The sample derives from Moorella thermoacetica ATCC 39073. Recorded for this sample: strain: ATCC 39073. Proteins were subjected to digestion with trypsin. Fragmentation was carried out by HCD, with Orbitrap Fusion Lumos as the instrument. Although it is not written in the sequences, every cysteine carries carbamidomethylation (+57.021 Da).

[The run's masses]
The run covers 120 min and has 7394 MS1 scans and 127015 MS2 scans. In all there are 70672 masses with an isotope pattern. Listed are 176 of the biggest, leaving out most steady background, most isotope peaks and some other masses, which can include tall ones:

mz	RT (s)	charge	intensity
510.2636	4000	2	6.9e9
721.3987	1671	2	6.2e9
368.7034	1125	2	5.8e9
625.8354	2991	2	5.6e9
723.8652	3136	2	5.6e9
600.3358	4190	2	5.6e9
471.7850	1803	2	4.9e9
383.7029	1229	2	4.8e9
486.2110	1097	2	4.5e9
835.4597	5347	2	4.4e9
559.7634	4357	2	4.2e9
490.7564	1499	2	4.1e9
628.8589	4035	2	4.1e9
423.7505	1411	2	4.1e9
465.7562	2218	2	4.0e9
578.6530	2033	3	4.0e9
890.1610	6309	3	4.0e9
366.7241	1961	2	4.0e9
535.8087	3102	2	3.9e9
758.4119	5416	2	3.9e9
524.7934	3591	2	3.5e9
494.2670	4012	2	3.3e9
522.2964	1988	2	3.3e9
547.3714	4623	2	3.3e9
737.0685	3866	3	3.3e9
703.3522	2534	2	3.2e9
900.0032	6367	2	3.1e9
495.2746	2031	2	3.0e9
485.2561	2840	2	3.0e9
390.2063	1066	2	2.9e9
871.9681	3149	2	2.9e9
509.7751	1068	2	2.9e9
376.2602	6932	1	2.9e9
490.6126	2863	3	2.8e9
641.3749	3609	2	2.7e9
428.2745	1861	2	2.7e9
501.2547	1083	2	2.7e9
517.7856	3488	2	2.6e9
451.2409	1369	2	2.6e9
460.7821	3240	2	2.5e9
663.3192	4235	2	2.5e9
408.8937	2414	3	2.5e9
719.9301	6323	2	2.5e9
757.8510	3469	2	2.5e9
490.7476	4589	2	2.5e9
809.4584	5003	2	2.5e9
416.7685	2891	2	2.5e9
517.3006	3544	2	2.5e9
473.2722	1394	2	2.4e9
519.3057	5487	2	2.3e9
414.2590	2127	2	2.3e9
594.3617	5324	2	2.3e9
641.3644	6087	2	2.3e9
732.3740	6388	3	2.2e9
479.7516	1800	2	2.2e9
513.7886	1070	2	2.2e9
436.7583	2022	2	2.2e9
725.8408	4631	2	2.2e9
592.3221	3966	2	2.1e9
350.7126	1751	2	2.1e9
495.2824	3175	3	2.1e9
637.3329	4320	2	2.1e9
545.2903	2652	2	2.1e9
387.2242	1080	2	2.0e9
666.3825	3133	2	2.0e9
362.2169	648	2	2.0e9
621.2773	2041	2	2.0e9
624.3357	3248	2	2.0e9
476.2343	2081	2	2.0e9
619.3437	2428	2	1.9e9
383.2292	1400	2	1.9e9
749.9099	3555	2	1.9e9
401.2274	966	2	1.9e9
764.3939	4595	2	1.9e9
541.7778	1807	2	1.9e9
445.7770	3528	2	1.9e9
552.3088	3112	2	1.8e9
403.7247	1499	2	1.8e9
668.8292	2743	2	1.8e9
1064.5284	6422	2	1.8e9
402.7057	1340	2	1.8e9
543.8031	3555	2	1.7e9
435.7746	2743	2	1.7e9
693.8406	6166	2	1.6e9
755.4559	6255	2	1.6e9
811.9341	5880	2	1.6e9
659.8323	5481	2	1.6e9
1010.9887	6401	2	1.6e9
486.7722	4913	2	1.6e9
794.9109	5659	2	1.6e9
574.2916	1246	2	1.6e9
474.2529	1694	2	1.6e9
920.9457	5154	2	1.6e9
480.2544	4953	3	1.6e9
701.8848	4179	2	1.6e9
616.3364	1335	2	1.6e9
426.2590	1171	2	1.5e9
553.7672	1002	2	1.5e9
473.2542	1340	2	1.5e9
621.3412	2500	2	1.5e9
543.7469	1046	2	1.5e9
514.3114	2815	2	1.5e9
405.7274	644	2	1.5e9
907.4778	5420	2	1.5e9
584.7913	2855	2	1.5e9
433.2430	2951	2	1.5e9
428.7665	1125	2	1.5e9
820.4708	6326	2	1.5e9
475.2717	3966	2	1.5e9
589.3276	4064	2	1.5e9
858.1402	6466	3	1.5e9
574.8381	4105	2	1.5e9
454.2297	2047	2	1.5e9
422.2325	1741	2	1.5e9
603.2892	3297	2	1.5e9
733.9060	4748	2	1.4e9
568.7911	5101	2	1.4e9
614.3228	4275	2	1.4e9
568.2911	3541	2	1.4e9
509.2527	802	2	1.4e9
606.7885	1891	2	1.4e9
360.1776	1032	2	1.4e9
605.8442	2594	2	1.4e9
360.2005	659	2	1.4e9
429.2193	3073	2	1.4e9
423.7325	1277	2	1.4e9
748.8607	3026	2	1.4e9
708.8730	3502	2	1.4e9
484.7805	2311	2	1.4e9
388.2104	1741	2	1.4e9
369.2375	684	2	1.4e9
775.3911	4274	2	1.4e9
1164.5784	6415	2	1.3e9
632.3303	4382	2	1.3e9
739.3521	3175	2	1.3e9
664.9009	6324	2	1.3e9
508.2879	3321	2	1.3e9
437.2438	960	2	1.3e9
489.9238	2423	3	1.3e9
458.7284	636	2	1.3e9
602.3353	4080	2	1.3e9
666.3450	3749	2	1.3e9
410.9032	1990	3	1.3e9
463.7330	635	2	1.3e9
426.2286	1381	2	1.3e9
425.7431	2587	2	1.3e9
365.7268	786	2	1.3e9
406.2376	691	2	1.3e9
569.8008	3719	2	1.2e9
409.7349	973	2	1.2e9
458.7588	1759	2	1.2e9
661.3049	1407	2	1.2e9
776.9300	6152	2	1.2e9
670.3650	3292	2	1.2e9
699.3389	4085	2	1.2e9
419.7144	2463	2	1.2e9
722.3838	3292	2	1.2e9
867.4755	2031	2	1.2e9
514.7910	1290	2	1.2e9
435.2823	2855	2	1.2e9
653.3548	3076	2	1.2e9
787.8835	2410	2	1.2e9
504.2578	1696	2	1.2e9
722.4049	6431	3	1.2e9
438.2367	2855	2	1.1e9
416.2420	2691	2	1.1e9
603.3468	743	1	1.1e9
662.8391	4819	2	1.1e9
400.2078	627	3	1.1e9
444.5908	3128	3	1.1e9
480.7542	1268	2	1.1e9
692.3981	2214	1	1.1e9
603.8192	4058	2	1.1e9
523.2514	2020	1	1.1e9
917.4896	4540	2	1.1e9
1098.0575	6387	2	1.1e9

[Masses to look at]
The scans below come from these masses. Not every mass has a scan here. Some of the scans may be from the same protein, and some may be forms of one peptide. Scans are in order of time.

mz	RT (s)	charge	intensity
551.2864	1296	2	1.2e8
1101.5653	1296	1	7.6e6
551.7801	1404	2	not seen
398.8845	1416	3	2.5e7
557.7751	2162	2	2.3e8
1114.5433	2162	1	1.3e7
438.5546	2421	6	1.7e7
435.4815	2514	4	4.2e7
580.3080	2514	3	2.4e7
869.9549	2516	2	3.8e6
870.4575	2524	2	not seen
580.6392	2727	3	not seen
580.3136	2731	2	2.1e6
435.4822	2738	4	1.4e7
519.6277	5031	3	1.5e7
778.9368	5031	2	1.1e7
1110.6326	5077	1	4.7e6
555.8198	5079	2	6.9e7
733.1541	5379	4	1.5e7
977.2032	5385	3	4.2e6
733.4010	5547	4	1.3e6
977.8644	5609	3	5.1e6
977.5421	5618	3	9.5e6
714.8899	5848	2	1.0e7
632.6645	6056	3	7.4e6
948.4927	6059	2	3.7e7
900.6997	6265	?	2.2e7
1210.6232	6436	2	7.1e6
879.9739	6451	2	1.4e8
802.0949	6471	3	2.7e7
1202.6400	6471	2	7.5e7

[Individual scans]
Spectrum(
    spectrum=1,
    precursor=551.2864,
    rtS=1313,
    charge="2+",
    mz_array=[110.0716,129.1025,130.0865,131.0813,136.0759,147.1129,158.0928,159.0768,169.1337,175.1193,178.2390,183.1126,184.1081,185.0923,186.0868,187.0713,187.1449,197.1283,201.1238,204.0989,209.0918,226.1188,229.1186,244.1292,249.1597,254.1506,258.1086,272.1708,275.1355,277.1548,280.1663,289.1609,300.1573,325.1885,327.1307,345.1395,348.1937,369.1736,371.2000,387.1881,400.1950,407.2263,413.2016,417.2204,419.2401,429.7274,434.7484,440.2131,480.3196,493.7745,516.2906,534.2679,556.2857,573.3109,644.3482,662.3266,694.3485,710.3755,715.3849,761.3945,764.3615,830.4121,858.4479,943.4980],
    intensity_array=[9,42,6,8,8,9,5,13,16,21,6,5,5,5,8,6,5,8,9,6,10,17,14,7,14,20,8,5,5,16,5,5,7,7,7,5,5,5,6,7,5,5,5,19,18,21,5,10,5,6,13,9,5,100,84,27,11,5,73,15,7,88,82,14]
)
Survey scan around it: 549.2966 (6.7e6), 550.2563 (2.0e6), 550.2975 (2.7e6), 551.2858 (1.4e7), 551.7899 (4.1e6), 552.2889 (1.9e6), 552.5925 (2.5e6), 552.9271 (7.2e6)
Plausible peptides:
- GTLDAAGVQNR	confident
From: Small ribosomal subunit protein uS12 (rpsL, Q2RFP2)
Identified fragments:
175.1193,y1
289.1609,y2
417.2204,y3
516.2906,y4
573.3109,y5
644.3482,y6
715.3849,y7
830.4121,y8
943.4980,y9
159.0768,b2
387.1881,b4
158.0928,y1-NH3
400.1950,y3-NH3
556.2857,y5-NH3
254.1506,b3-H2O
369.1736,b4-H2O
440.2131,b5-H2O
131.0813,a2
187.0713,internal-DA
201.1238,internal-LD-CO
229.1186,internal-LD
258.1086,internal-DAA
300.1573,internal-LDA

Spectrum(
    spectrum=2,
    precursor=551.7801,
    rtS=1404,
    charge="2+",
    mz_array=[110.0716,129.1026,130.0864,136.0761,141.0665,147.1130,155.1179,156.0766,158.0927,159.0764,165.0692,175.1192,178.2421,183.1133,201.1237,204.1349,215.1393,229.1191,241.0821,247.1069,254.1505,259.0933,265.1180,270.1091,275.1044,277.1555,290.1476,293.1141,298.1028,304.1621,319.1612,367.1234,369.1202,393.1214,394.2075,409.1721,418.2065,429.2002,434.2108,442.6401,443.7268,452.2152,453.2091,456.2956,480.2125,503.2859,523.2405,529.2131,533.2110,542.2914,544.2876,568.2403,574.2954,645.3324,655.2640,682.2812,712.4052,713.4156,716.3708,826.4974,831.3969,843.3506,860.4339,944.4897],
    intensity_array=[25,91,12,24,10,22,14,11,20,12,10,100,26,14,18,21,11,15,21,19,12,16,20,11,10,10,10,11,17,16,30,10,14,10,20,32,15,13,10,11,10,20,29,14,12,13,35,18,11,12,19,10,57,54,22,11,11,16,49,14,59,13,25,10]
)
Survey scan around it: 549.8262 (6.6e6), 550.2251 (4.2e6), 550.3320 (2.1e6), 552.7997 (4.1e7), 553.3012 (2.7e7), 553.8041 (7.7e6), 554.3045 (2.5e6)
Against scan 1, the neutral mass is about 0.99 Da heavier. Shared peaks include that scan's b2 and y1. Shifted by that mass: that scan's y2 to 290.1476, y3 to 418.2065, y5 to 574.2954, y6 to 645.3324, y7 to 716.3708.
Plausible peptides:
- GTLDAAGVQN[+0.9840]R	confident
From: Small ribosomal subunit protein uS12 (rpsL, Q2RFP2)
Identified fragments:
175.1192,y1
290.1476,y2
418.2065,y3
574.2954,y5
645.3324,y6
716.3708,y7
831.3969,y8
944.4897,y9
159.0764,b2
158.0927,y1-NH3
141.0665,b2-H2O
254.1505,b3-H2O

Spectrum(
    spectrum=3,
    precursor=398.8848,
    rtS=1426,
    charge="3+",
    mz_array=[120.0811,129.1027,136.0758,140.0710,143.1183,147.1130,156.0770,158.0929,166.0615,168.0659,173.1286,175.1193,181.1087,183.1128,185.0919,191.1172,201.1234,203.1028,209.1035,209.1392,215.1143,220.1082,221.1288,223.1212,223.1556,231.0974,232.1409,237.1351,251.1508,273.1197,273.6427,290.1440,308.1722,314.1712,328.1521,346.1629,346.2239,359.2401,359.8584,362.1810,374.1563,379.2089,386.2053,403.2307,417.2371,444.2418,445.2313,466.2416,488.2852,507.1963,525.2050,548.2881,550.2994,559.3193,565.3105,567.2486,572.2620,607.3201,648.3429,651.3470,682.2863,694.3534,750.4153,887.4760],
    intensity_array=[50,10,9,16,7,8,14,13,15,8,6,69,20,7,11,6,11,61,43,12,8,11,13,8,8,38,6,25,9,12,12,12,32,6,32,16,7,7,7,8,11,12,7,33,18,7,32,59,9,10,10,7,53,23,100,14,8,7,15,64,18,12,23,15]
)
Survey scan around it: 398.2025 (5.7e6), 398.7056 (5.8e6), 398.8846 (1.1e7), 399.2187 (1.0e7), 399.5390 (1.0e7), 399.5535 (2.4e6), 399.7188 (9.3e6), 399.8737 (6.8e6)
Plausible peptides:
- VHAHVTFLDR	confident
From: PPC domain-containing protein (Moth_1110, Q2RJG5)
Identified fragments:
175.1193,y1
290.1440,y2
403.2307,y3
550.2994,y4
651.3470,y5
750.4153,y6
887.4760,y7
444.2418,y7²⁺
548.2881,y9²⁺
237.1351,b2
308.1722,b3
445.2313,b4
223.1212,b4²⁺
158.0929,y1-NH3
273.1197,y2-NH3
386.2053,y3-NH3
314.1712,b6-H2O²⁺
209.1392,a2
417.2371,a4
346.1629,internal-HAH
120.0811,imm. F

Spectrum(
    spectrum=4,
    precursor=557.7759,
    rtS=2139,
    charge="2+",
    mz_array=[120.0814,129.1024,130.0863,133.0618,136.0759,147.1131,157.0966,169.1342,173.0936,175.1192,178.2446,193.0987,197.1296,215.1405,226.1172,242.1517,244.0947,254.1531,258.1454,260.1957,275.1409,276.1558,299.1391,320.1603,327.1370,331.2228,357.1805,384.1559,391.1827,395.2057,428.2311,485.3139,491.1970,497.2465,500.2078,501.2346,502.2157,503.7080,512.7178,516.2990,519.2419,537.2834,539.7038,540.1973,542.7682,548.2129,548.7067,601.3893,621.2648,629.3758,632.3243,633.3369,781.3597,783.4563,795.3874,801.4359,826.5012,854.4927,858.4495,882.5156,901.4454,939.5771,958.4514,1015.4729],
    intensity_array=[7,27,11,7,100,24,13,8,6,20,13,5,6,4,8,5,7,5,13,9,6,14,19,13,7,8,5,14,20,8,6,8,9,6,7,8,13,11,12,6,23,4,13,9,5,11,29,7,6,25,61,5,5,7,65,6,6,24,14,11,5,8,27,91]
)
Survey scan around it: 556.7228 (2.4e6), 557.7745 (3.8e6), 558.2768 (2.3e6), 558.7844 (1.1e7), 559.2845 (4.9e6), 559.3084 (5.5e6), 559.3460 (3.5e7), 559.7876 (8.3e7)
Plausible peptides:
- VGYYLQDEK	confident
From: PPC domain-containing protein (Moth_1110, Q2RJG5)
Identified fragments:
147.1131,y1
276.1558,y2
391.1827,y3
519.2419,y4
632.3243,y5
795.3874,y6
958.4514,y7
1015.4729,y8
157.0966,b2
320.1603,b3
130.0863,y1-NH3
258.1454,y2-H2O
501.2346,y4-H2O
502.2157,y4-NH3
129.1024,a2
242.1517,internal-LQ
244.0947,internal-QD
384.1559,internal-GYY
136.0759,imm. Y

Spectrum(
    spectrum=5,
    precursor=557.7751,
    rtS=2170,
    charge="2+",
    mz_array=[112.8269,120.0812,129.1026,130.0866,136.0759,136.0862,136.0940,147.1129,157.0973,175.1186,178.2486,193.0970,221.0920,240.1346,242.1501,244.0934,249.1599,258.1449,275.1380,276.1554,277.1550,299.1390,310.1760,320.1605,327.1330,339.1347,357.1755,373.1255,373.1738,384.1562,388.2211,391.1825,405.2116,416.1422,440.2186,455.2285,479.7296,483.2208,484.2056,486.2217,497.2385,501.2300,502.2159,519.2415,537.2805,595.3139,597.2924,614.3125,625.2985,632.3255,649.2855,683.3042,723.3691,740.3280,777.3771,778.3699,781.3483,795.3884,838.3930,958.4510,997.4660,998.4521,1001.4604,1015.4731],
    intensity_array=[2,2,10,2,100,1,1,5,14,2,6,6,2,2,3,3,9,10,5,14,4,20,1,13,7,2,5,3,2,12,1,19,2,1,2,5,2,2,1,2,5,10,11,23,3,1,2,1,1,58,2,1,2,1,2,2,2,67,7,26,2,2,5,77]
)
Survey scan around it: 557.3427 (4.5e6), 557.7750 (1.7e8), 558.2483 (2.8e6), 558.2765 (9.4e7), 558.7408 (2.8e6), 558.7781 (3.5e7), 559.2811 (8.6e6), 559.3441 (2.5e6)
The same precursor as scan 4. The peaks in common include that scan's y1, y2, y3, y4, y5, y6, y7 and y8.
Plausible peptides:
- VGYYLQDEK	confident
From: PPC domain-containing protein (Moth_1110, Q2RJG5)
Identified fragments:
147.1129,y1
276.1554,y2
391.1825,y3
519.2415,y4
632.3255,y5
795.3884,y6
958.4510,y7
479.7296,y7²⁺
1015.4731,y8
157.0973,b2
320.1605,b3
483.2208,b4
130.0866,y1-NH3
258.1449,y2-H2O
373.1738,y3-H2O
501.2300,y4-H2O
502.2159,y4-NH3
614.3125,y5-H2O
777.3771,y6-H2O
997.4660,y8-H2O
998.4521,y8-NH3
129.1026,a2
455.2285,a4
193.0970,internal-GY-CO
221.0920,internal-GY
242.1501,internal-LQ
244.0934,internal-QD
249.1599,internal-YL-CO
277.1550,internal-YL
299.1390,internal-YY-CO
327.1330,internal-YY
357.1755,internal-LQD
384.1562,internal-GYY
405.2116,internal-YLQ
440.2186,internal-YYL
486.2217,internal-LQDE
497.2385,internal-GYYL
136.0759,imm. Y

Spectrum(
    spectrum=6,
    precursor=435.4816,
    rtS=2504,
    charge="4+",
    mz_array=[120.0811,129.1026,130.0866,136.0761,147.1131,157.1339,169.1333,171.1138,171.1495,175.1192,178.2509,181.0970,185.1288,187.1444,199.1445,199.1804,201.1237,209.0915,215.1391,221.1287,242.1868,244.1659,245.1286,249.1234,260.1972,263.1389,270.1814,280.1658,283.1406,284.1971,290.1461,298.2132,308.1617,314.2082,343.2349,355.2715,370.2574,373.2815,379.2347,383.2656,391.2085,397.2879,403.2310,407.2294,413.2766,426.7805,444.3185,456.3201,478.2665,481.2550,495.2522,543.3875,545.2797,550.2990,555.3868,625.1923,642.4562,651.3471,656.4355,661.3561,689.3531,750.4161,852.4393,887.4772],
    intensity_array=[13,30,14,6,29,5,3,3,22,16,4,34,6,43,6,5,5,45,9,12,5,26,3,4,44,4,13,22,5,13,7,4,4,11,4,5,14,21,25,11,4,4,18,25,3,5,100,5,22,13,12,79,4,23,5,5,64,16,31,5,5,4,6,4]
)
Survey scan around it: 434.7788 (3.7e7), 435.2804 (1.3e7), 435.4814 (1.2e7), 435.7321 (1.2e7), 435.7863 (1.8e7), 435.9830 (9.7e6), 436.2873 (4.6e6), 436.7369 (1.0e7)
Relative to scan 3, this peptide measures about 544.26 Da heavier. Shared peaks include scan 3's y1, y2, y3, y4, y5, y6 and y7. Shifted by that mass, divided by the ion's charge: that scan's b3 to 852.4393 (b8 here), b4²⁺ to 495.2522 (b9²⁺ here).
Plausible peptides:
- DGKPFVHAHVTFLDR	fairly confident
From: PPC domain-containing protein (Moth_1110, Q2RJG5)
Identified fragments:
175.1192,y1
290.1461,y2
403.2310,y3
550.2990,y4
651.3471,y5
750.4161,y6
887.4772,y7
391.2085,b7²⁺
852.4393,b8
495.2522,b9²⁺
283.1406,b3-H2O
120.0811,imm. F

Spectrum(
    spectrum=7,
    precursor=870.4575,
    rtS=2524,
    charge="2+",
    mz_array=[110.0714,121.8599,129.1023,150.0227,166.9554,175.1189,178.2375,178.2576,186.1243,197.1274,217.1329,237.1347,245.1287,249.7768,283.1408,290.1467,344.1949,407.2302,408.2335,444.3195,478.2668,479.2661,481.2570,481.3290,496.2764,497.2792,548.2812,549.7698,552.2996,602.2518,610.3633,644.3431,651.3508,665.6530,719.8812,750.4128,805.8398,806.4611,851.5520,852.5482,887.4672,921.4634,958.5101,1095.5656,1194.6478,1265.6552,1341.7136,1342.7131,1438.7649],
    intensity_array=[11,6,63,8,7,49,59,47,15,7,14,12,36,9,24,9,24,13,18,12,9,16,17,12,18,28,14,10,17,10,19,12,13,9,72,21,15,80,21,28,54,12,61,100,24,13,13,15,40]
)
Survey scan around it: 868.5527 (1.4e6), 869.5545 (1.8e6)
Plausible peptides:
- DGKPFVHAHVTFLDR as its M+1 isotope	confident
From: PPC domain-containing protein (Moth_1110, Q2RJG5)
Identified fragments:
175.1189,y1
290.1467,y2
651.3508,y5
750.4128,y6
887.4672,y7
958.5101,y8
1095.5656,y9
548.2812,y9²⁺
1194.6478,y10
1341.7136,y11
1438.7649,y12
719.8812,y12²⁺
644.3431,b6
283.1408,b3-H2O
186.1243,internal-GK
217.1329,internal-PF-CO
237.1347,internal-VH
245.1287,internal-PF
344.1949,internal-PFV
481.2570,internal-PFVH
110.0714,imm. H
1342.7131,y11 M+1

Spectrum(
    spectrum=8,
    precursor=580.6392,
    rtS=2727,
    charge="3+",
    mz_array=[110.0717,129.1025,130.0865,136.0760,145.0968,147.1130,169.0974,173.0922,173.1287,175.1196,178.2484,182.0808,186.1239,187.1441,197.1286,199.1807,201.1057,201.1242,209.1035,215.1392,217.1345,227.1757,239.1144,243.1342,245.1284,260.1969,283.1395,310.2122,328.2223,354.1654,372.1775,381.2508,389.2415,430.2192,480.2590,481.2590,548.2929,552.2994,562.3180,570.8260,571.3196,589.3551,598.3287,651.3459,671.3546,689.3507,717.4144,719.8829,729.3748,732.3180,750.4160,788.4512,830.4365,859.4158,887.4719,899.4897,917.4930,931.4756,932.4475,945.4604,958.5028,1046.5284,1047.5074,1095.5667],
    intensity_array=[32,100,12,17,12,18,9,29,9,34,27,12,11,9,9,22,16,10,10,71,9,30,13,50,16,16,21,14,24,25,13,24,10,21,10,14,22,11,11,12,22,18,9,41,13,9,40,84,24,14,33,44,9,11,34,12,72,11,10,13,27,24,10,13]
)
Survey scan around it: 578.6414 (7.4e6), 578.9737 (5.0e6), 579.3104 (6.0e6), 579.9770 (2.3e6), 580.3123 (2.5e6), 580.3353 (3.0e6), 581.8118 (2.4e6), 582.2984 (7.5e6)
Plausible peptides:
- DGKPFVHAHVTFLDR as its M+1 isotope	confident
From: PPC domain-containing protein (Moth_1110, Q2RJG5)
Identified fragments:
175.1196,y1
651.3459,y5
750.4160,y6
887.4719,y7
958.5028,y8
1095.5667,y9
548.2929,y9²⁺
671.3546,y11²⁺
719.8829,y12²⁺
480.2590,y12³⁺
283.1395,b3-H2O
481.2590,internal-PFVH
689.3507,internal-PFVHAH
110.0717,imm. H

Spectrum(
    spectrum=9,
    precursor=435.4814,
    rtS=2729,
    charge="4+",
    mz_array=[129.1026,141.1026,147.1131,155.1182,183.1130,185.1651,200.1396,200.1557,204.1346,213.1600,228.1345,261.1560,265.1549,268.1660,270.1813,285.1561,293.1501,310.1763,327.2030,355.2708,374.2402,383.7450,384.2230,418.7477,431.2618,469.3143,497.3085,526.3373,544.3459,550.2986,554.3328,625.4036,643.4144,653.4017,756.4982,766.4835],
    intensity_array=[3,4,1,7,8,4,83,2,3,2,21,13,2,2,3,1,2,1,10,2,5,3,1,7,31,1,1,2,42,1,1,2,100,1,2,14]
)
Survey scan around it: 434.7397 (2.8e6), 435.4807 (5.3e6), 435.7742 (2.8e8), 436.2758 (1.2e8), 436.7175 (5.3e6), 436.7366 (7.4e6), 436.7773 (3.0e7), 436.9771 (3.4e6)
Plausible peptides:
- DGKPFVHAHVTFLDR	tentative
From: PPC domain-containing protein (Moth_1110, Q2RJG5), if the peptide is right
Identified fragments:
550.2986,y4
Another precursor seems to contribute: NIVIGLGGK/2 at m/z 435.77, with y1 147.1131, y2 204.1346, b2 228.1345, y3 261.1560, b3 327.2030, y4 374.2402, y5 431.2618, b5 497.3085, y6 544.3459, y7 643.4144, y8 756.4982

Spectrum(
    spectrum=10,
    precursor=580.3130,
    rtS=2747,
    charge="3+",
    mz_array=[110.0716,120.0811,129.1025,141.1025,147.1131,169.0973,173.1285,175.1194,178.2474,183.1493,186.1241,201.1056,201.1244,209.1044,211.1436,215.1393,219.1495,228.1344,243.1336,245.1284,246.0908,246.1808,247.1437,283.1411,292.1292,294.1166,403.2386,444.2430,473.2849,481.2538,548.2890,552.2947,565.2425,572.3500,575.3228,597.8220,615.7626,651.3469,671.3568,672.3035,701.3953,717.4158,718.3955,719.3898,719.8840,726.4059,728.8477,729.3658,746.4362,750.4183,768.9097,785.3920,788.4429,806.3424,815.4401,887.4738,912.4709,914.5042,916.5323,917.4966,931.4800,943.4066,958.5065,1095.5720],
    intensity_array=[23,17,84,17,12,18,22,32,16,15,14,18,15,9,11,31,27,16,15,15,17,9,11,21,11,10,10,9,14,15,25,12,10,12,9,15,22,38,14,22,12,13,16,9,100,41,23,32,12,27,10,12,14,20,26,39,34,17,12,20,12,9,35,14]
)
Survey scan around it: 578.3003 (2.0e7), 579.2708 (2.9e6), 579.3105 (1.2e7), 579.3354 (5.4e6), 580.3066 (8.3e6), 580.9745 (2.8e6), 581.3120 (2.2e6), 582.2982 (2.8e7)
The same neutral mass as scan 6, at another charge, but 4 min later. The peaks in common include that scan's y1, y5, y6 and y7.
Plausible peptides:
- DGKPFVHAHVTFLDR	fairly confident
From: PPC domain-containing protein (Moth_1110, Q2RJG5)
Identified fragments:
175.1194,y1
651.3469,y5
750.4183,y6
887.4738,y7
444.2430,y7²⁺
958.5065,y8
1095.5720,y9
548.2890,y9²⁺
597.8220,y10²⁺
671.3568,y11²⁺
719.8840,y12²⁺
283.1411,b3-H2O
481.2538,internal-PFVH
552.2947,internal-PFVHA
110.0716,imm. H
120.0811,imm. F

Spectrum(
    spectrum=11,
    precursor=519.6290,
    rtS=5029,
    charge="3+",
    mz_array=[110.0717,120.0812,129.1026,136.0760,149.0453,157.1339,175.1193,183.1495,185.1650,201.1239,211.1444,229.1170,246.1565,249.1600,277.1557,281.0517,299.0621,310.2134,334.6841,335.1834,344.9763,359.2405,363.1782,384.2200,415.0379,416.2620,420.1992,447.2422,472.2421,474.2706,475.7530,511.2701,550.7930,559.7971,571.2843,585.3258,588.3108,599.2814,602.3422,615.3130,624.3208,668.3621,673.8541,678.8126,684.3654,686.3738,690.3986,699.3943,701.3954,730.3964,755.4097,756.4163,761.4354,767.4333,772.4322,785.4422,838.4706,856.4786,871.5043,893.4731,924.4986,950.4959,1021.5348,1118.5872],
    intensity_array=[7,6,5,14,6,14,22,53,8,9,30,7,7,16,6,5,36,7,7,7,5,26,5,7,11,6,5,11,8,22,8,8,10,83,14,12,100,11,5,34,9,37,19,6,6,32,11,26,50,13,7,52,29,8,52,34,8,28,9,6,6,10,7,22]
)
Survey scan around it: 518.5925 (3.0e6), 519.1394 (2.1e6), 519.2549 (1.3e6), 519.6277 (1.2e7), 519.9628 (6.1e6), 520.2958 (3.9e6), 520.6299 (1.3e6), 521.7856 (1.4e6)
Plausible peptides:
- KLDDLTVAINDLAR	confident
From: YvrJ protein family protein (Maut_02104, A0A1D7XCB1, Neomoorella thermoacetica)
Identified fragments:
175.1193,y1
246.1565,y2
359.2405,y3
474.2706,y4
588.3108,y5
701.3954,y6
772.4322,y7
871.5043,y8
472.2421,b4
585.3258,b5
686.3738,b6
785.4422,b7
856.4786,b8
571.2843,y5-NH3
684.3654,y6-NH3
755.4097,y7-NH3
668.3621,b6-H2O
334.6841,b6-H2O²⁺
767.4333,b7-H2O
384.2200,b7-H2O²⁺
838.4706,b8-H2O
201.1239,internal-TV
229.1170,internal-LD

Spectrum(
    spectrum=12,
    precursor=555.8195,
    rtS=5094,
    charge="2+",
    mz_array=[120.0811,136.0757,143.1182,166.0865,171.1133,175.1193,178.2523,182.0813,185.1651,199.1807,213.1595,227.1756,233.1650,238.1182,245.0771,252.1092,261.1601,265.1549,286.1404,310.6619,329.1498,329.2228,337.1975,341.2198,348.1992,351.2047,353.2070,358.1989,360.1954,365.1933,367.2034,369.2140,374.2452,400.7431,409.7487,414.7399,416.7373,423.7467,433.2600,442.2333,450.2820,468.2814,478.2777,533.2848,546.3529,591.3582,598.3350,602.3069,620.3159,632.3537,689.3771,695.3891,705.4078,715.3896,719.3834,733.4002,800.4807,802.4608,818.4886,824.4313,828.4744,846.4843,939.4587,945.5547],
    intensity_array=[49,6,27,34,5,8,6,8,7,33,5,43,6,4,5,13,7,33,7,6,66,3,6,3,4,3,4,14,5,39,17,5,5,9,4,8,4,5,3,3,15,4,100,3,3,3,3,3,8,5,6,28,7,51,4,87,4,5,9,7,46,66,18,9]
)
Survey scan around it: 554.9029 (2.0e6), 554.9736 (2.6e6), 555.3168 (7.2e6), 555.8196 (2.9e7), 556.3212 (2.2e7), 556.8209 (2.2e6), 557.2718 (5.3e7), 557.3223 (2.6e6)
Plausible peptides:
- GGHLLPGTIVF	confident
From: PPC domain-containing protein (Moth_1110, Q2RJG5)
Identified fragments:
166.0865,y1
265.1549,y2
252.1092,b3
365.1933,b4
478.2777,b5
632.3537,b7
733.4002,b8
367.2034,b8²⁺
846.4843,b9
423.7467,b9²⁺
945.5547,b10
715.3896,b8-H2O
358.1989,b8-H2O²⁺
828.4744,b9-H2O
414.7399,b9-H2O²⁺
337.1975,a4
450.2820,a5
705.4078,a8
818.4886,a9
185.1651,internal-IV-CO
199.1807,internal-LL-CO
213.1595,internal-IV
227.1756,internal-LL
369.2140,internal-LPGT
468.2814,internal-PGTIV
120.0811,imm. F

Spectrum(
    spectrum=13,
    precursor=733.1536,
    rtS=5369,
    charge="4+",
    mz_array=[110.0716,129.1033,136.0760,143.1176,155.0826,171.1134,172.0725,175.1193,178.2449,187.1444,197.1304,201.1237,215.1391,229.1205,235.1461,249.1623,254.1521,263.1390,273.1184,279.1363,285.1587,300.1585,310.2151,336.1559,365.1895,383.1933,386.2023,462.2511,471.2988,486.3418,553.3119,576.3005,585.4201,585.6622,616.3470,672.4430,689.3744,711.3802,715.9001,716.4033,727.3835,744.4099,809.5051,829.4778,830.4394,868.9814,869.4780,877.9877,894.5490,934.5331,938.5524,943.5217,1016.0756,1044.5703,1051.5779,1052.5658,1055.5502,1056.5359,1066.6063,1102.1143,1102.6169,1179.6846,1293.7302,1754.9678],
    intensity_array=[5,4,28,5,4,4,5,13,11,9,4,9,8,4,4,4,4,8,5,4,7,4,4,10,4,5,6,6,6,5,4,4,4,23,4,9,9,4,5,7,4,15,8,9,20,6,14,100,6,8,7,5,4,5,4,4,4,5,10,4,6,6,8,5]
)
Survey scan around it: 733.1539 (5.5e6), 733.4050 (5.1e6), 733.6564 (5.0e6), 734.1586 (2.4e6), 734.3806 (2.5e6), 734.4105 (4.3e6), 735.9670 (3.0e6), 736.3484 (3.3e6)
Plausible peptides:
- LTNGIEVTAYIPGIGHNLQEHSVVLVR	confident
From: Small ribosomal subunit protein uS12 (rpsL, Q2RFP2)
Identified fragments:
175.1193,y1
486.3418,y4
672.4430,y6
809.5051,y7
938.5524,y8
1066.6063,y9
1179.6846,y10
1293.7302,y11
715.9001,y12²⁺
744.4099,y13²⁺
553.3119,y15³⁺
1754.9678,y16
877.9877,y16²⁺
585.6622,y16³⁺
934.5331,y17²⁺
1016.0756,y18²⁺
1051.5779,y19²⁺
1102.1143,y20²⁺
215.1391,b2
386.2023,b4
868.9814,y16-H2O²⁺
869.4780,y16-NH3²⁺
197.1304,b2-H2O
187.1444,a2
143.1176,internal-GI-CO
155.0826,internal-PG
171.1134,internal-GI
172.0725,internal-NG
201.1237,internal-VT
229.1205,internal-EV
273.1184,internal-TNG
285.1587,internal-NGI
300.1585,internal-GIE
336.1559,internal-TAY
462.2511,internal-PGIGH
110.0716,imm. H
136.0760,imm. Y
716.4033,y12²⁺ M+1
1102.6169,y20²⁺ M+1

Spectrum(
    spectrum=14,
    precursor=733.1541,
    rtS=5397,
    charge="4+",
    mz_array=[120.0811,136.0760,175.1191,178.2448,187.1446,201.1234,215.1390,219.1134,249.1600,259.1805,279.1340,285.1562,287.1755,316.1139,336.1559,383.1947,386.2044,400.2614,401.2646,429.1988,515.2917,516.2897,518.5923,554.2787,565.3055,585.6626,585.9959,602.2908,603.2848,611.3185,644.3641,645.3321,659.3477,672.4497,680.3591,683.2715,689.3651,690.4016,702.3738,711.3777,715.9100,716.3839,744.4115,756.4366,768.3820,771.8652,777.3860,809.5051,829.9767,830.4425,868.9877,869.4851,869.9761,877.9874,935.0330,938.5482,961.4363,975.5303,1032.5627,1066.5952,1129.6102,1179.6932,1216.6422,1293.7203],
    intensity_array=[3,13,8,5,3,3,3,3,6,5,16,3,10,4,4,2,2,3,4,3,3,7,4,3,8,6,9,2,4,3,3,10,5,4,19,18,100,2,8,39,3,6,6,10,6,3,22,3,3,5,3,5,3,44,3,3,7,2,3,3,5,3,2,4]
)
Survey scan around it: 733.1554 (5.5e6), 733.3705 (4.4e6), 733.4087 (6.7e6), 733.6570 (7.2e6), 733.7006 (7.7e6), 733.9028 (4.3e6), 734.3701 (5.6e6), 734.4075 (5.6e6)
The same precursor as scan 13 and at about the same time. Recurring here: that scan's y8, y9, y10, y11, y12²⁺, y13²⁺, y16²⁺ and y16³⁺.
Plausible peptides:
- LTNGIEVTAYIPGIGHNLQEHSVVLVR	fairly confident
From: Small ribosomal subunit protein uS12 (rpsL, Q2RFP2)
Identified fragments:
175.1191,y1
672.4497,y6
809.5051,y7
938.5482,y8
1066.5952,y9
1179.6932,y10
1293.7203,y11
715.9100,y12²⁺
744.4115,y13²⁺
877.9874,y16²⁺
585.6626,y16³⁺
215.1390,b2
386.2044,b4
868.9877,y16-H2O²⁺
869.4851,y16-NH3²⁺
187.1446,a2
285.1562,internal-NGI
336.1559,internal-TAY
136.0760,imm. Y
585.9959,y16³⁺ M+1

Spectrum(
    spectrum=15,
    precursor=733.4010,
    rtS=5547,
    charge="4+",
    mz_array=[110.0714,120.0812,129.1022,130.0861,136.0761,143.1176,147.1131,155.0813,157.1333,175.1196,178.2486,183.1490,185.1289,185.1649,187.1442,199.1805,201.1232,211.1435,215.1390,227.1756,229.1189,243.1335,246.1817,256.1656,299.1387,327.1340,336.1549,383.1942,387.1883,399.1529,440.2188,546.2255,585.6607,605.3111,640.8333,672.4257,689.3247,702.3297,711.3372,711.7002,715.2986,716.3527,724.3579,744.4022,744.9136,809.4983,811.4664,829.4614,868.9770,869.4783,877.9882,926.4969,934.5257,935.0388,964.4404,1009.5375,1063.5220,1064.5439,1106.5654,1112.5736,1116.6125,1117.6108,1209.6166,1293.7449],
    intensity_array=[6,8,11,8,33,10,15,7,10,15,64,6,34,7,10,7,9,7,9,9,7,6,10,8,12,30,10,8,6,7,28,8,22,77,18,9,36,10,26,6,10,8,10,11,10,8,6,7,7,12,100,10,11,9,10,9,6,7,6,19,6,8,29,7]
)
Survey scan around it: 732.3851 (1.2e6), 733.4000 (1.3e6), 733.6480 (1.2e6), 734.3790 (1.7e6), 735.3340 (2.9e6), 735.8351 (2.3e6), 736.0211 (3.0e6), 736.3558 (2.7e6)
Relative to scan 14, this peptide measures about 0.99 Da heavier. Recurring here: that scan's b2, y1, y7, y11, y13²⁺, y16²⁺ and y16³⁺. Shifted by that mass: that scan's b4 to 387.1883.
Plausible peptides:
- LTN[+0.9840]GIEVTAYIPGIGHNLQEHSVVLVR	fairly confident
From: Small ribosomal subunit protein uS12 (rpsL, Q2RFP2)
Identified fragments:
175.1196,y1
809.4983,y7
1293.7449,y11
744.4022,y13²⁺
829.4614,y15²⁺
877.9882,y16²⁺
585.6607,y16³⁺
934.5257,y17²⁺
215.1390,b2
387.1883,b4
1063.5220,b10
868.9770,y16-H2O²⁺
869.4783,y16-NH3²⁺
187.1442,a2
336.1549,internal-TAY
110.0714,imm. H
136.0761,imm. Y

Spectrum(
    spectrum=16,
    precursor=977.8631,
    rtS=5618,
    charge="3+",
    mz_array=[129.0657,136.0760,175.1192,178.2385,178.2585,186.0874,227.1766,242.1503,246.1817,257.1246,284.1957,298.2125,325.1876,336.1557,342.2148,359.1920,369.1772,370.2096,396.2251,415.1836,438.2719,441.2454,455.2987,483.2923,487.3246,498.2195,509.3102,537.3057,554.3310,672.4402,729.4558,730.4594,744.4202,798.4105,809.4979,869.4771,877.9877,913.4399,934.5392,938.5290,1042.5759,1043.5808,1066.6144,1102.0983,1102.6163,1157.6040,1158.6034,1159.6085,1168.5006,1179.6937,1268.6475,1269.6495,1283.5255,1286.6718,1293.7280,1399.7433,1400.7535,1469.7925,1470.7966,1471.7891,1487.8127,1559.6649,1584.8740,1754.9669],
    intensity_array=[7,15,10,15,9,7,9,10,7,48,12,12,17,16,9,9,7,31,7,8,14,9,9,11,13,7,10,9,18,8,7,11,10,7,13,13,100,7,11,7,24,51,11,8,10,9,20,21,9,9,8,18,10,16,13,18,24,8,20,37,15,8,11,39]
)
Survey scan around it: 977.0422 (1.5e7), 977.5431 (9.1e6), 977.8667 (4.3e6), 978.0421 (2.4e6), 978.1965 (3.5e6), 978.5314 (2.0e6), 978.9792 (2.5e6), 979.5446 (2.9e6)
Plausible peptides:
- LTN[+0.9840]GIEVTAYIPGIGHNLQEHSVVLVR as its M+1 isotope	fairly confident
From: Small ribosomal subunit protein uS12 (rpsL, Q2RFP2)
Identified fragments:
175.1192,y1
672.4402,y6
809.4979,y7
938.5290,y8
1066.6144,y9
1179.6937,y10
1293.7280,y11
1487.8127,y13
744.4202,y13²⁺
1754.9669,y16
877.9877,y16²⁺
934.5392,y17²⁺
1102.0983,y20²⁺
1469.7925,y13-H2O
1470.7966,y13-NH3
869.4771,y16-NH3²⁺
1042.5759,y19-H2O²⁺
1400.7535,y26-NH3²⁺
369.1772,b4-H2O
1158.6034,b11-H2O
1159.6085,b11-NH3
242.1503,internal-LQ
325.1876,internal-PGIG
336.1557,internal-TAY
415.1836,internal-N[+0.9840]GIE
136.0760,imm. Y
1471.7891,y13-NH3 M+1

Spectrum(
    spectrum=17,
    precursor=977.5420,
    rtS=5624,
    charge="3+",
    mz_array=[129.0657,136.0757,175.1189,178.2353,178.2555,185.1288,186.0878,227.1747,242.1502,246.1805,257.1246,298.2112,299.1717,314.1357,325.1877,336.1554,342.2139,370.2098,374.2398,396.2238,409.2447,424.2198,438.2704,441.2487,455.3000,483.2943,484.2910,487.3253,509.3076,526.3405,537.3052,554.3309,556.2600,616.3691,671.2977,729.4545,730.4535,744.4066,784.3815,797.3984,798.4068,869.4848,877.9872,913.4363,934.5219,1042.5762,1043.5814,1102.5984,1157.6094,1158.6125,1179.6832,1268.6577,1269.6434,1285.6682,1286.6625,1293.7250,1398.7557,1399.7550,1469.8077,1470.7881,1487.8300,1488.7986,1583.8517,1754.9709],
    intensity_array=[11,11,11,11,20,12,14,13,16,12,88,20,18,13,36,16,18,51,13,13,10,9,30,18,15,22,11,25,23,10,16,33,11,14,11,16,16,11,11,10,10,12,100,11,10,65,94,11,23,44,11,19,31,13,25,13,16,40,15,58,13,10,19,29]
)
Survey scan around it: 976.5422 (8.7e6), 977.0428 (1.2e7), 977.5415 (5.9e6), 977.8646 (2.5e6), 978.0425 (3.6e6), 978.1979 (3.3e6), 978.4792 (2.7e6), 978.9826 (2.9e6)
Plausible peptides:
- LTNGIEVTAYIPGIGHNLQEHSVVLVR as its M+1 isotope	tentative
- LTN[+0.9840]GIEVTAYIPGIGHNLQEHSVVLVR	doubtful
The extra dalton could be deamidation or an isotope peak.
From: Small ribosomal subunit protein uS12 (rpsL, Q2RFP2), if the peptide is right
Identified fragments, assuming the first:
175.1189,y1
1179.6832,y10
1293.7250,y11
744.4066,y13²⁺
1754.9709,y16
877.9872,y16²⁺
934.5219,y17²⁺
1469.8077,y13-H2O
1470.7881,y13-NH3
1583.8517,y14-NH3
1042.5762,y19-H2O²⁺
1399.7550,y26-H2O²⁺
1157.6094,b11-H2O
1158.6125,b11-NH3
325.1877,internal-PGIG
336.1554,internal-TAY
136.0757,imm. Y

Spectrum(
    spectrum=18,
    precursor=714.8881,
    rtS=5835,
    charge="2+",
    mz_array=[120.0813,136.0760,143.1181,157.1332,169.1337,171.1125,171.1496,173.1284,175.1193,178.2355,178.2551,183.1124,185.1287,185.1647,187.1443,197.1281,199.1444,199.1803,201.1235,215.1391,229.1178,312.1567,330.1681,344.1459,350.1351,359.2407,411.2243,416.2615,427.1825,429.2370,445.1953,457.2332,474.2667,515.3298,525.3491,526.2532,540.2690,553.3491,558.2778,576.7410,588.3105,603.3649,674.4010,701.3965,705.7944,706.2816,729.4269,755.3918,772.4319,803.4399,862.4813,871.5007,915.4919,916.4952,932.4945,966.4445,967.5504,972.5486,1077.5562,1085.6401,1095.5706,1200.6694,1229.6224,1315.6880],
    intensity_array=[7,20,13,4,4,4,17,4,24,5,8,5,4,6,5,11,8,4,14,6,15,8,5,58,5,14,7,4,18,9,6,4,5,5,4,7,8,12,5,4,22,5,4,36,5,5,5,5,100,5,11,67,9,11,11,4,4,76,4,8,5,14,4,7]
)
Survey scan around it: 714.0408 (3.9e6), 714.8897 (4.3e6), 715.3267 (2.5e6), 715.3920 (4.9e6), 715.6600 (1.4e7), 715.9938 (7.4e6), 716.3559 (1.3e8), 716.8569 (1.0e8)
Compared with scan 11, the neutral mass is about 128.10 Da lighter. The peaks in common include scan 11's y1, y3, y4, y5, y6, y7 and y8. Moved by the same mass: that scan's b4 to 344.1459 (b3 here), b5 to 457.2332 (b4 here), b6 to 558.2778 (b5 here).
Plausible peptides:
- LDDLTVAINDLAR	confident
From: YvrJ protein family protein (Maut_02104, A0A1D7XCB1, Neomoorella thermoacetica)
Identified fragments:
175.1193,y1
359.2407,y3
474.2667,y4
588.3105,y5
701.3965,y6
772.4319,y7
871.5007,y8
972.5486,y9
1085.6401,y10
1200.6694,y11
1315.6880,y12
229.1178,b2
344.1459,b3
457.2332,b4
558.2778,b5
540.2690,b5-H2O
201.1235,a2
429.2370,a4
143.1181,internal-VA-CO
157.1332,internal-AI-CO
171.1125,internal-VA
185.1287,internal-AI
187.1443,internal-LT-CO
197.1281,internal-LT-H2O
215.1391,internal-LT
312.1567,internal-DLT-H2O
330.1681,internal-DLT
445.1953,internal-DDLT

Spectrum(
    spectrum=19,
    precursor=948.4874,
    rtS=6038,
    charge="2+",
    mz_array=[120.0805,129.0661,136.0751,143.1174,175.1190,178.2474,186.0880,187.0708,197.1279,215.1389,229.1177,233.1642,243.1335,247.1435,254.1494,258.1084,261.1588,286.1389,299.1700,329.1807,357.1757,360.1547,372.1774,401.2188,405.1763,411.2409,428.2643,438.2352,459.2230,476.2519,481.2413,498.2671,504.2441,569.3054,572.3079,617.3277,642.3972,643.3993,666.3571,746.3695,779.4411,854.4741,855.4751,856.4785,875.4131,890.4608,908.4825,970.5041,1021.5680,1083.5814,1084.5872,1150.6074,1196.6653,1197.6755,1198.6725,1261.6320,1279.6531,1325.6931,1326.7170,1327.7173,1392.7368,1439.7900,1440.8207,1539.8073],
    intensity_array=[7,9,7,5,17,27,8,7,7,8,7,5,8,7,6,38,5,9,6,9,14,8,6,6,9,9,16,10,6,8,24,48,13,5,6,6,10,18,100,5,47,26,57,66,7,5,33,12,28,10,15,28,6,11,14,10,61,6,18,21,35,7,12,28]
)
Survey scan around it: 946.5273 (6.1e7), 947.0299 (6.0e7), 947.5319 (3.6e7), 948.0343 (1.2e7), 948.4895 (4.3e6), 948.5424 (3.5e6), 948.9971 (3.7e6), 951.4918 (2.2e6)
Plausible peptides:
- AGEVFIEELELPAPPER	confident
From: PPC domain-containing protein (Moth_1110, Q2RJG5)
Identified fragments:
175.1190,y1
401.2188,y3
498.2671,y4
569.3054,y5
666.3571,y6
779.4411,y7
908.4825,y8
1021.5680,y9
1150.6074,y10
1279.6531,y11
1392.7368,y12
1539.8073,y13
129.0661,b2
258.1084,b3
357.1757,b4
504.2441,b5
617.3277,b6
746.3695,b7
875.4131,b8
481.2413,y4-NH3
1261.6320,y11-H2O
329.1807,a4
476.2519,a5
187.0708,internal-GE
215.1389,internal-IE-CO
229.1177,internal-EV
233.1642,internal-FI-CO
243.1335,internal-IE
247.1435,internal-VF
261.1588,internal-FI
286.1389,internal-GEV
372.1774,internal-IEE
120.0805,imm. F

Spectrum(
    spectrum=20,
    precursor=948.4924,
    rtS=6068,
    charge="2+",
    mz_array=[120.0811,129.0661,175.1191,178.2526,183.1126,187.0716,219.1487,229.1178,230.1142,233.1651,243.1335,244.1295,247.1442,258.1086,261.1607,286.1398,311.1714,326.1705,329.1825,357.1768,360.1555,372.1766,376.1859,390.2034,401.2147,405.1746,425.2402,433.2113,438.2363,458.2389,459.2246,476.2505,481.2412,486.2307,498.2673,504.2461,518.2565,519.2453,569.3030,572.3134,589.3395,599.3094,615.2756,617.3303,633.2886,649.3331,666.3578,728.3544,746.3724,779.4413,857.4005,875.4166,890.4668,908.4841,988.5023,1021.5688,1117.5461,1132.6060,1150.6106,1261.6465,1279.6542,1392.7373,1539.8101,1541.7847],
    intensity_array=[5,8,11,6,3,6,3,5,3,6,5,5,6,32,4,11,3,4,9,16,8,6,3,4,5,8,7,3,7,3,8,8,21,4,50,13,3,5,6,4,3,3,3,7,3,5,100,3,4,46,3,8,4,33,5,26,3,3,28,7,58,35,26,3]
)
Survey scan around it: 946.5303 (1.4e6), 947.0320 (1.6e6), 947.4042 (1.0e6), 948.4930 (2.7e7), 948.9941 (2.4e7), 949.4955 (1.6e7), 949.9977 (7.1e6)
The same precursor as scan 19. Recurring here: scan 19's y6, y7, y8, y9, y10, y11, y12 and y13.
Plausible peptides:
- AGEVFIEELELPAPPER	confident
From: PPC domain-containing protein (Moth_1110, Q2RJG5)
Identified fragments:
175.1191,y1
401.2147,y3
498.2673,y4
569.3030,y5
666.3578,y6
779.4413,y7
908.4841,y8
1021.5688,y9
1150.6106,y10
1279.6542,y11
1392.7373,y12
1539.8101,y13
129.0661,b2
258.1086,b3
357.1768,b4
504.2461,b5
617.3303,b6
746.3724,b7
875.4166,b8
988.5023,b9
1117.5461,b10
481.2412,y4-NH3
649.3331,y6-NH3
890.4668,y8-H2O
1132.6060,y10-H2O
1261.6465,y11-H2O
486.2307,b5-H2O
857.4005,b8-H2O
230.1142,a3
329.1825,a4
476.2505,a5
589.3395,a6
187.0716,internal-GE
219.1487,internal-VF-CO
229.1178,internal-EV
233.1651,internal-FI-CO
243.1335,internal-IE
247.1442,internal-VF
261.1607,internal-FI
286.1398,internal-GEV
372.1766,internal-IEE
376.1859,internal-EVF
390.2034,internal-FIE
433.2113,internal-GEVF
519.2453,internal-FIEE
120.0811,imm. F

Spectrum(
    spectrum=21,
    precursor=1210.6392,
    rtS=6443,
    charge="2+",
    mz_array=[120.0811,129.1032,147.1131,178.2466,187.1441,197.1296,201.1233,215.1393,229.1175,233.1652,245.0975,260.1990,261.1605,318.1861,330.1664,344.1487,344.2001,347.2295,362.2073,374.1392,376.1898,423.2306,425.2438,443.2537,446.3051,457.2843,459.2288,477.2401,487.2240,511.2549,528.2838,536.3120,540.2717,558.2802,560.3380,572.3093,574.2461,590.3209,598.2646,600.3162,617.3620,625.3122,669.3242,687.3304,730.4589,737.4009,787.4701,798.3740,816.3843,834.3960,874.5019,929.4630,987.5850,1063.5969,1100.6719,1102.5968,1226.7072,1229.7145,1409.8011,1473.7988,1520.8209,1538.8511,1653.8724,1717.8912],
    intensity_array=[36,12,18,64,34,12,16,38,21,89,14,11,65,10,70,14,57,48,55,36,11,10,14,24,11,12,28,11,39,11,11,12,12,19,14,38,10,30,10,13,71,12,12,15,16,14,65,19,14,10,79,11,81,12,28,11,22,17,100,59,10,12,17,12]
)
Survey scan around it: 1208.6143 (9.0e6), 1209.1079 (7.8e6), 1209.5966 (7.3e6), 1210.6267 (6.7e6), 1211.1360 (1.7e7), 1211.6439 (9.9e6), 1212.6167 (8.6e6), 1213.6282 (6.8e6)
Plausible peptides:
- FITLDLDEPM[+15.9949]EILSGLGNVSLK	confident
From: PPC domain-containing protein (Moth_1110, Q2RJG5)
Identified fragments:
147.1131,y1
260.1990,y2
347.2295,y3
446.3051,y4
560.3380,y5
617.3620,y6
787.4701,y8
874.5019,y9
987.5850,y10
1100.6719,y11
1229.7145,y12
1473.7988,y14
737.4009,y14²⁺
1717.8912,y16
261.1605,b2
362.2073,b3
590.3209,b5
129.1032,y1-H2O
1409.8011,y14-CH4SO
1538.8511,y15-CH4SO
1653.8724,y16-CH4SO
344.2001,b3-H2O
457.2843,b4-H2O
572.3093,b5-H2O
929.4630,b8-H2O
233.1652,a2
187.1441,internal-IT-CO
197.1296,internal-IT-H2O
201.1233,internal-LS
215.1393,internal-IT
229.1175,internal-LD
245.0975,internal-PM[+15.9949]
330.1664,internal-TLD
344.1487,internal-DLD
374.1392,internal-EPM[+15.9949]
443.2537,internal-ITLD
487.2240,internal-PM[+15.9949]EI
120.0811,imm. F

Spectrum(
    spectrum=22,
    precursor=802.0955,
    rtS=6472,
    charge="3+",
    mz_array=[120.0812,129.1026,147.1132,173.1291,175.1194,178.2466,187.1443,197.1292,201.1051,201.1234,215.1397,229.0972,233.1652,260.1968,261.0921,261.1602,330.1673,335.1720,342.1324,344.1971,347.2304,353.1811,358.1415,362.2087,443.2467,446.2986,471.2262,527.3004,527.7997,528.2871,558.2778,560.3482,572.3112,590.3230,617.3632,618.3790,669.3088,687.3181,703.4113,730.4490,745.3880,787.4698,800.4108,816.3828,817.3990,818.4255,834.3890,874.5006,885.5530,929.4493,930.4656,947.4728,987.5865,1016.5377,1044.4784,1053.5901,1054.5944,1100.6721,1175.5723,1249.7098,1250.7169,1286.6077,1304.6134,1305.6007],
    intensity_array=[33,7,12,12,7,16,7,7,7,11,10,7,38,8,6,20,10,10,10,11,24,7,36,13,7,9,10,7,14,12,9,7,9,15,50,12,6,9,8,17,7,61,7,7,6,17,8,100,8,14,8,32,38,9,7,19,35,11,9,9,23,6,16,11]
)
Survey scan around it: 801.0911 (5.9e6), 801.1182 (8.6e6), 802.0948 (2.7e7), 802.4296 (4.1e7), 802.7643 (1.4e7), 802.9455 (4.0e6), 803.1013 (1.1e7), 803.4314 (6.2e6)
Compared with scan 21, the neutral mass is about 16.00 Da lighter. Recurring here: that scan's y2, y3, y4, y6, y8, y9, y10 and y11.
Plausible peptides:
- FITLDLDEPMEILSGLGNVSLK	confident
From: PPC domain-containing protein (Moth_1110, Q2RJG5)
Identified fragments:
147.1132,y1
260.1968,y2
347.2304,y3
446.2986,y4
617.3632,y6
730.4490,y7
787.4698,y8
874.5006,y9
987.5865,y10
1100.6721,y11
261.1602,b2
362.2087,b3
590.3230,b5
703.4113,b6
818.4255,b7
947.4728,b8
1175.5723,b10
1304.6134,b11
129.1026,y1-H2O
215.1397,y4-NH3²⁺
344.1971,b3-H2O
572.3112,b5-H2O
1286.6077,b11-H2O
233.1652,a2
173.1291,internal-LS-CO
201.1234,internal-LS
261.0921,internal-ME
330.1673,internal-TLD
342.1324,internal-DEP
358.1415,internal-EPM
471.2262,internal-PMEI
120.0812,imm. F

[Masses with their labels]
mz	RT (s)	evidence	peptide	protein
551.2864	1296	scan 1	GTLDAAGVQNR	rpsL
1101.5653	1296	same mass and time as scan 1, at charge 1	GTLDAAGVQNR	rpsL
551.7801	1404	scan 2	GTLDAAGVQN[+0.9840]R	rpsL
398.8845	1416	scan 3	VHAHVTFLDR	PPC domain-containing protein (Q2RJG5)
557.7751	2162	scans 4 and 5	VGYYLQDEK	PPC domain-containing protein (Q2RJG5)
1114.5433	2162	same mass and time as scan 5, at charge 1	VGYYLQDEK	PPC domain-containing protein (Q2RJG5)
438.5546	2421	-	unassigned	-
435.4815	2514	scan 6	DGKPFVHAHVTFLDR	PPC domain-containing protein (Q2RJG5)
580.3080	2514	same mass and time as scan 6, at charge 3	DGKPFVHAHVTFLDR	PPC domain-containing protein (Q2RJG5)
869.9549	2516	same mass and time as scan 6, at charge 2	DGKPFVHAHVTFLDR	PPC domain-containing protein (Q2RJG5)
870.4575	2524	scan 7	DGKPFVHAHVTFLDR as its M+1 isotope	PPC domain-containing protein (Q2RJG5)
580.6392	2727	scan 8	DGKPFVHAHVTFLDR as its M+1 isotope	PPC domain-containing protein (Q2RJG5)
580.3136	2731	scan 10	DGKPFVHAHVTFLDR	PPC domain-containing protein (Q2RJG5)
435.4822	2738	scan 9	DGKPFVHAHVTFLDR (uncertain)	PPC domain-containing protein (Q2RJG5), if the peptide is right
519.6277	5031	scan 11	KLDDLTVAINDLAR	YvrJ protein family protein (A0A1D7XCB1)
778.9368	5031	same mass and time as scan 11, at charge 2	KLDDLTVAINDLAR	YvrJ protein family protein (A0A1D7XCB1)
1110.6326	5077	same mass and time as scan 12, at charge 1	GGHLLPGTIVF	PPC domain-containing protein (Q2RJG5)
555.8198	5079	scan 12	GGHLLPGTIVF	PPC domain-containing protein (Q2RJG5)
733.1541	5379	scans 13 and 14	LTNGIEVTAYIPGIGHNLQEHSVVLVR	rpsL
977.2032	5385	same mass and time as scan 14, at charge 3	LTNGIEVTAYIPGIGHNLQEHSVVLVR	rpsL
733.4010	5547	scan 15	LTN[+0.9840]GIEVTAYIPGIGHNLQEHSVVLVR	rpsL
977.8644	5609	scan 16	LTN[+0.9840]GIEVTAYIPGIGHNLQEHSVVLVR as its M+1 isotope	rpsL
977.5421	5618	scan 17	LTNGIEVTAYIPGIGHNLQEHSVVLVR as its M+1 isotope (uncertain)	rpsL, if the peptide is right
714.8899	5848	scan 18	LDDLTVAINDLAR	YvrJ protein family protein (A0A1D7XCB1)
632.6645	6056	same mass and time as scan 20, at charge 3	AGEVFIEELELPAPPER	PPC domain-containing protein (Q2RJG5)
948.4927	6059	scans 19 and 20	AGEVFIEELELPAPPER	PPC domain-containing protein (Q2RJG5)
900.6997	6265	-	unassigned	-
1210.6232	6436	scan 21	FITLDLDEPM[+15.9949]EILSGLGNVSLK	PPC domain-containing protein (Q2RJG5)
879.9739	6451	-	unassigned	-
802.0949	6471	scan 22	FITLDLDEPMEILSGLGNVSLK	PPC domain-containing protein (Q2RJG5)
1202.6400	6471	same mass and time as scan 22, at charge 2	FITLDLDEPMEILSGLGNVSLK	PPC domain-containing protein (Q2RJG5)

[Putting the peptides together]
- Scans 1, 2, 13, 14, 15 and 16: 2 peptides of Small ribosomal subunit protein uS12 (rpsL, Q2RFP2). These scans cover residues 57-83 and 100-110 of its 124 residues. Scan 17 may belong here too.
- Scans 3, 4, 5, 6, 7, 8, 10, 12, 19, 20, 21 and 22: 6 peptides of PPC domain-containing protein (Moth_1110, Q2RJG5). These scans cover residues 56-64, 66-102 and 108-135 of its 147 residues. Scan 9 may belong here too.
- Scans 11 and 18: 2 peptides of YvrJ protein family protein (Maut_02104, A0A1D7XCB1, Neomoorella thermoacetica). These scans cover residues 28-41 of its 47 residues.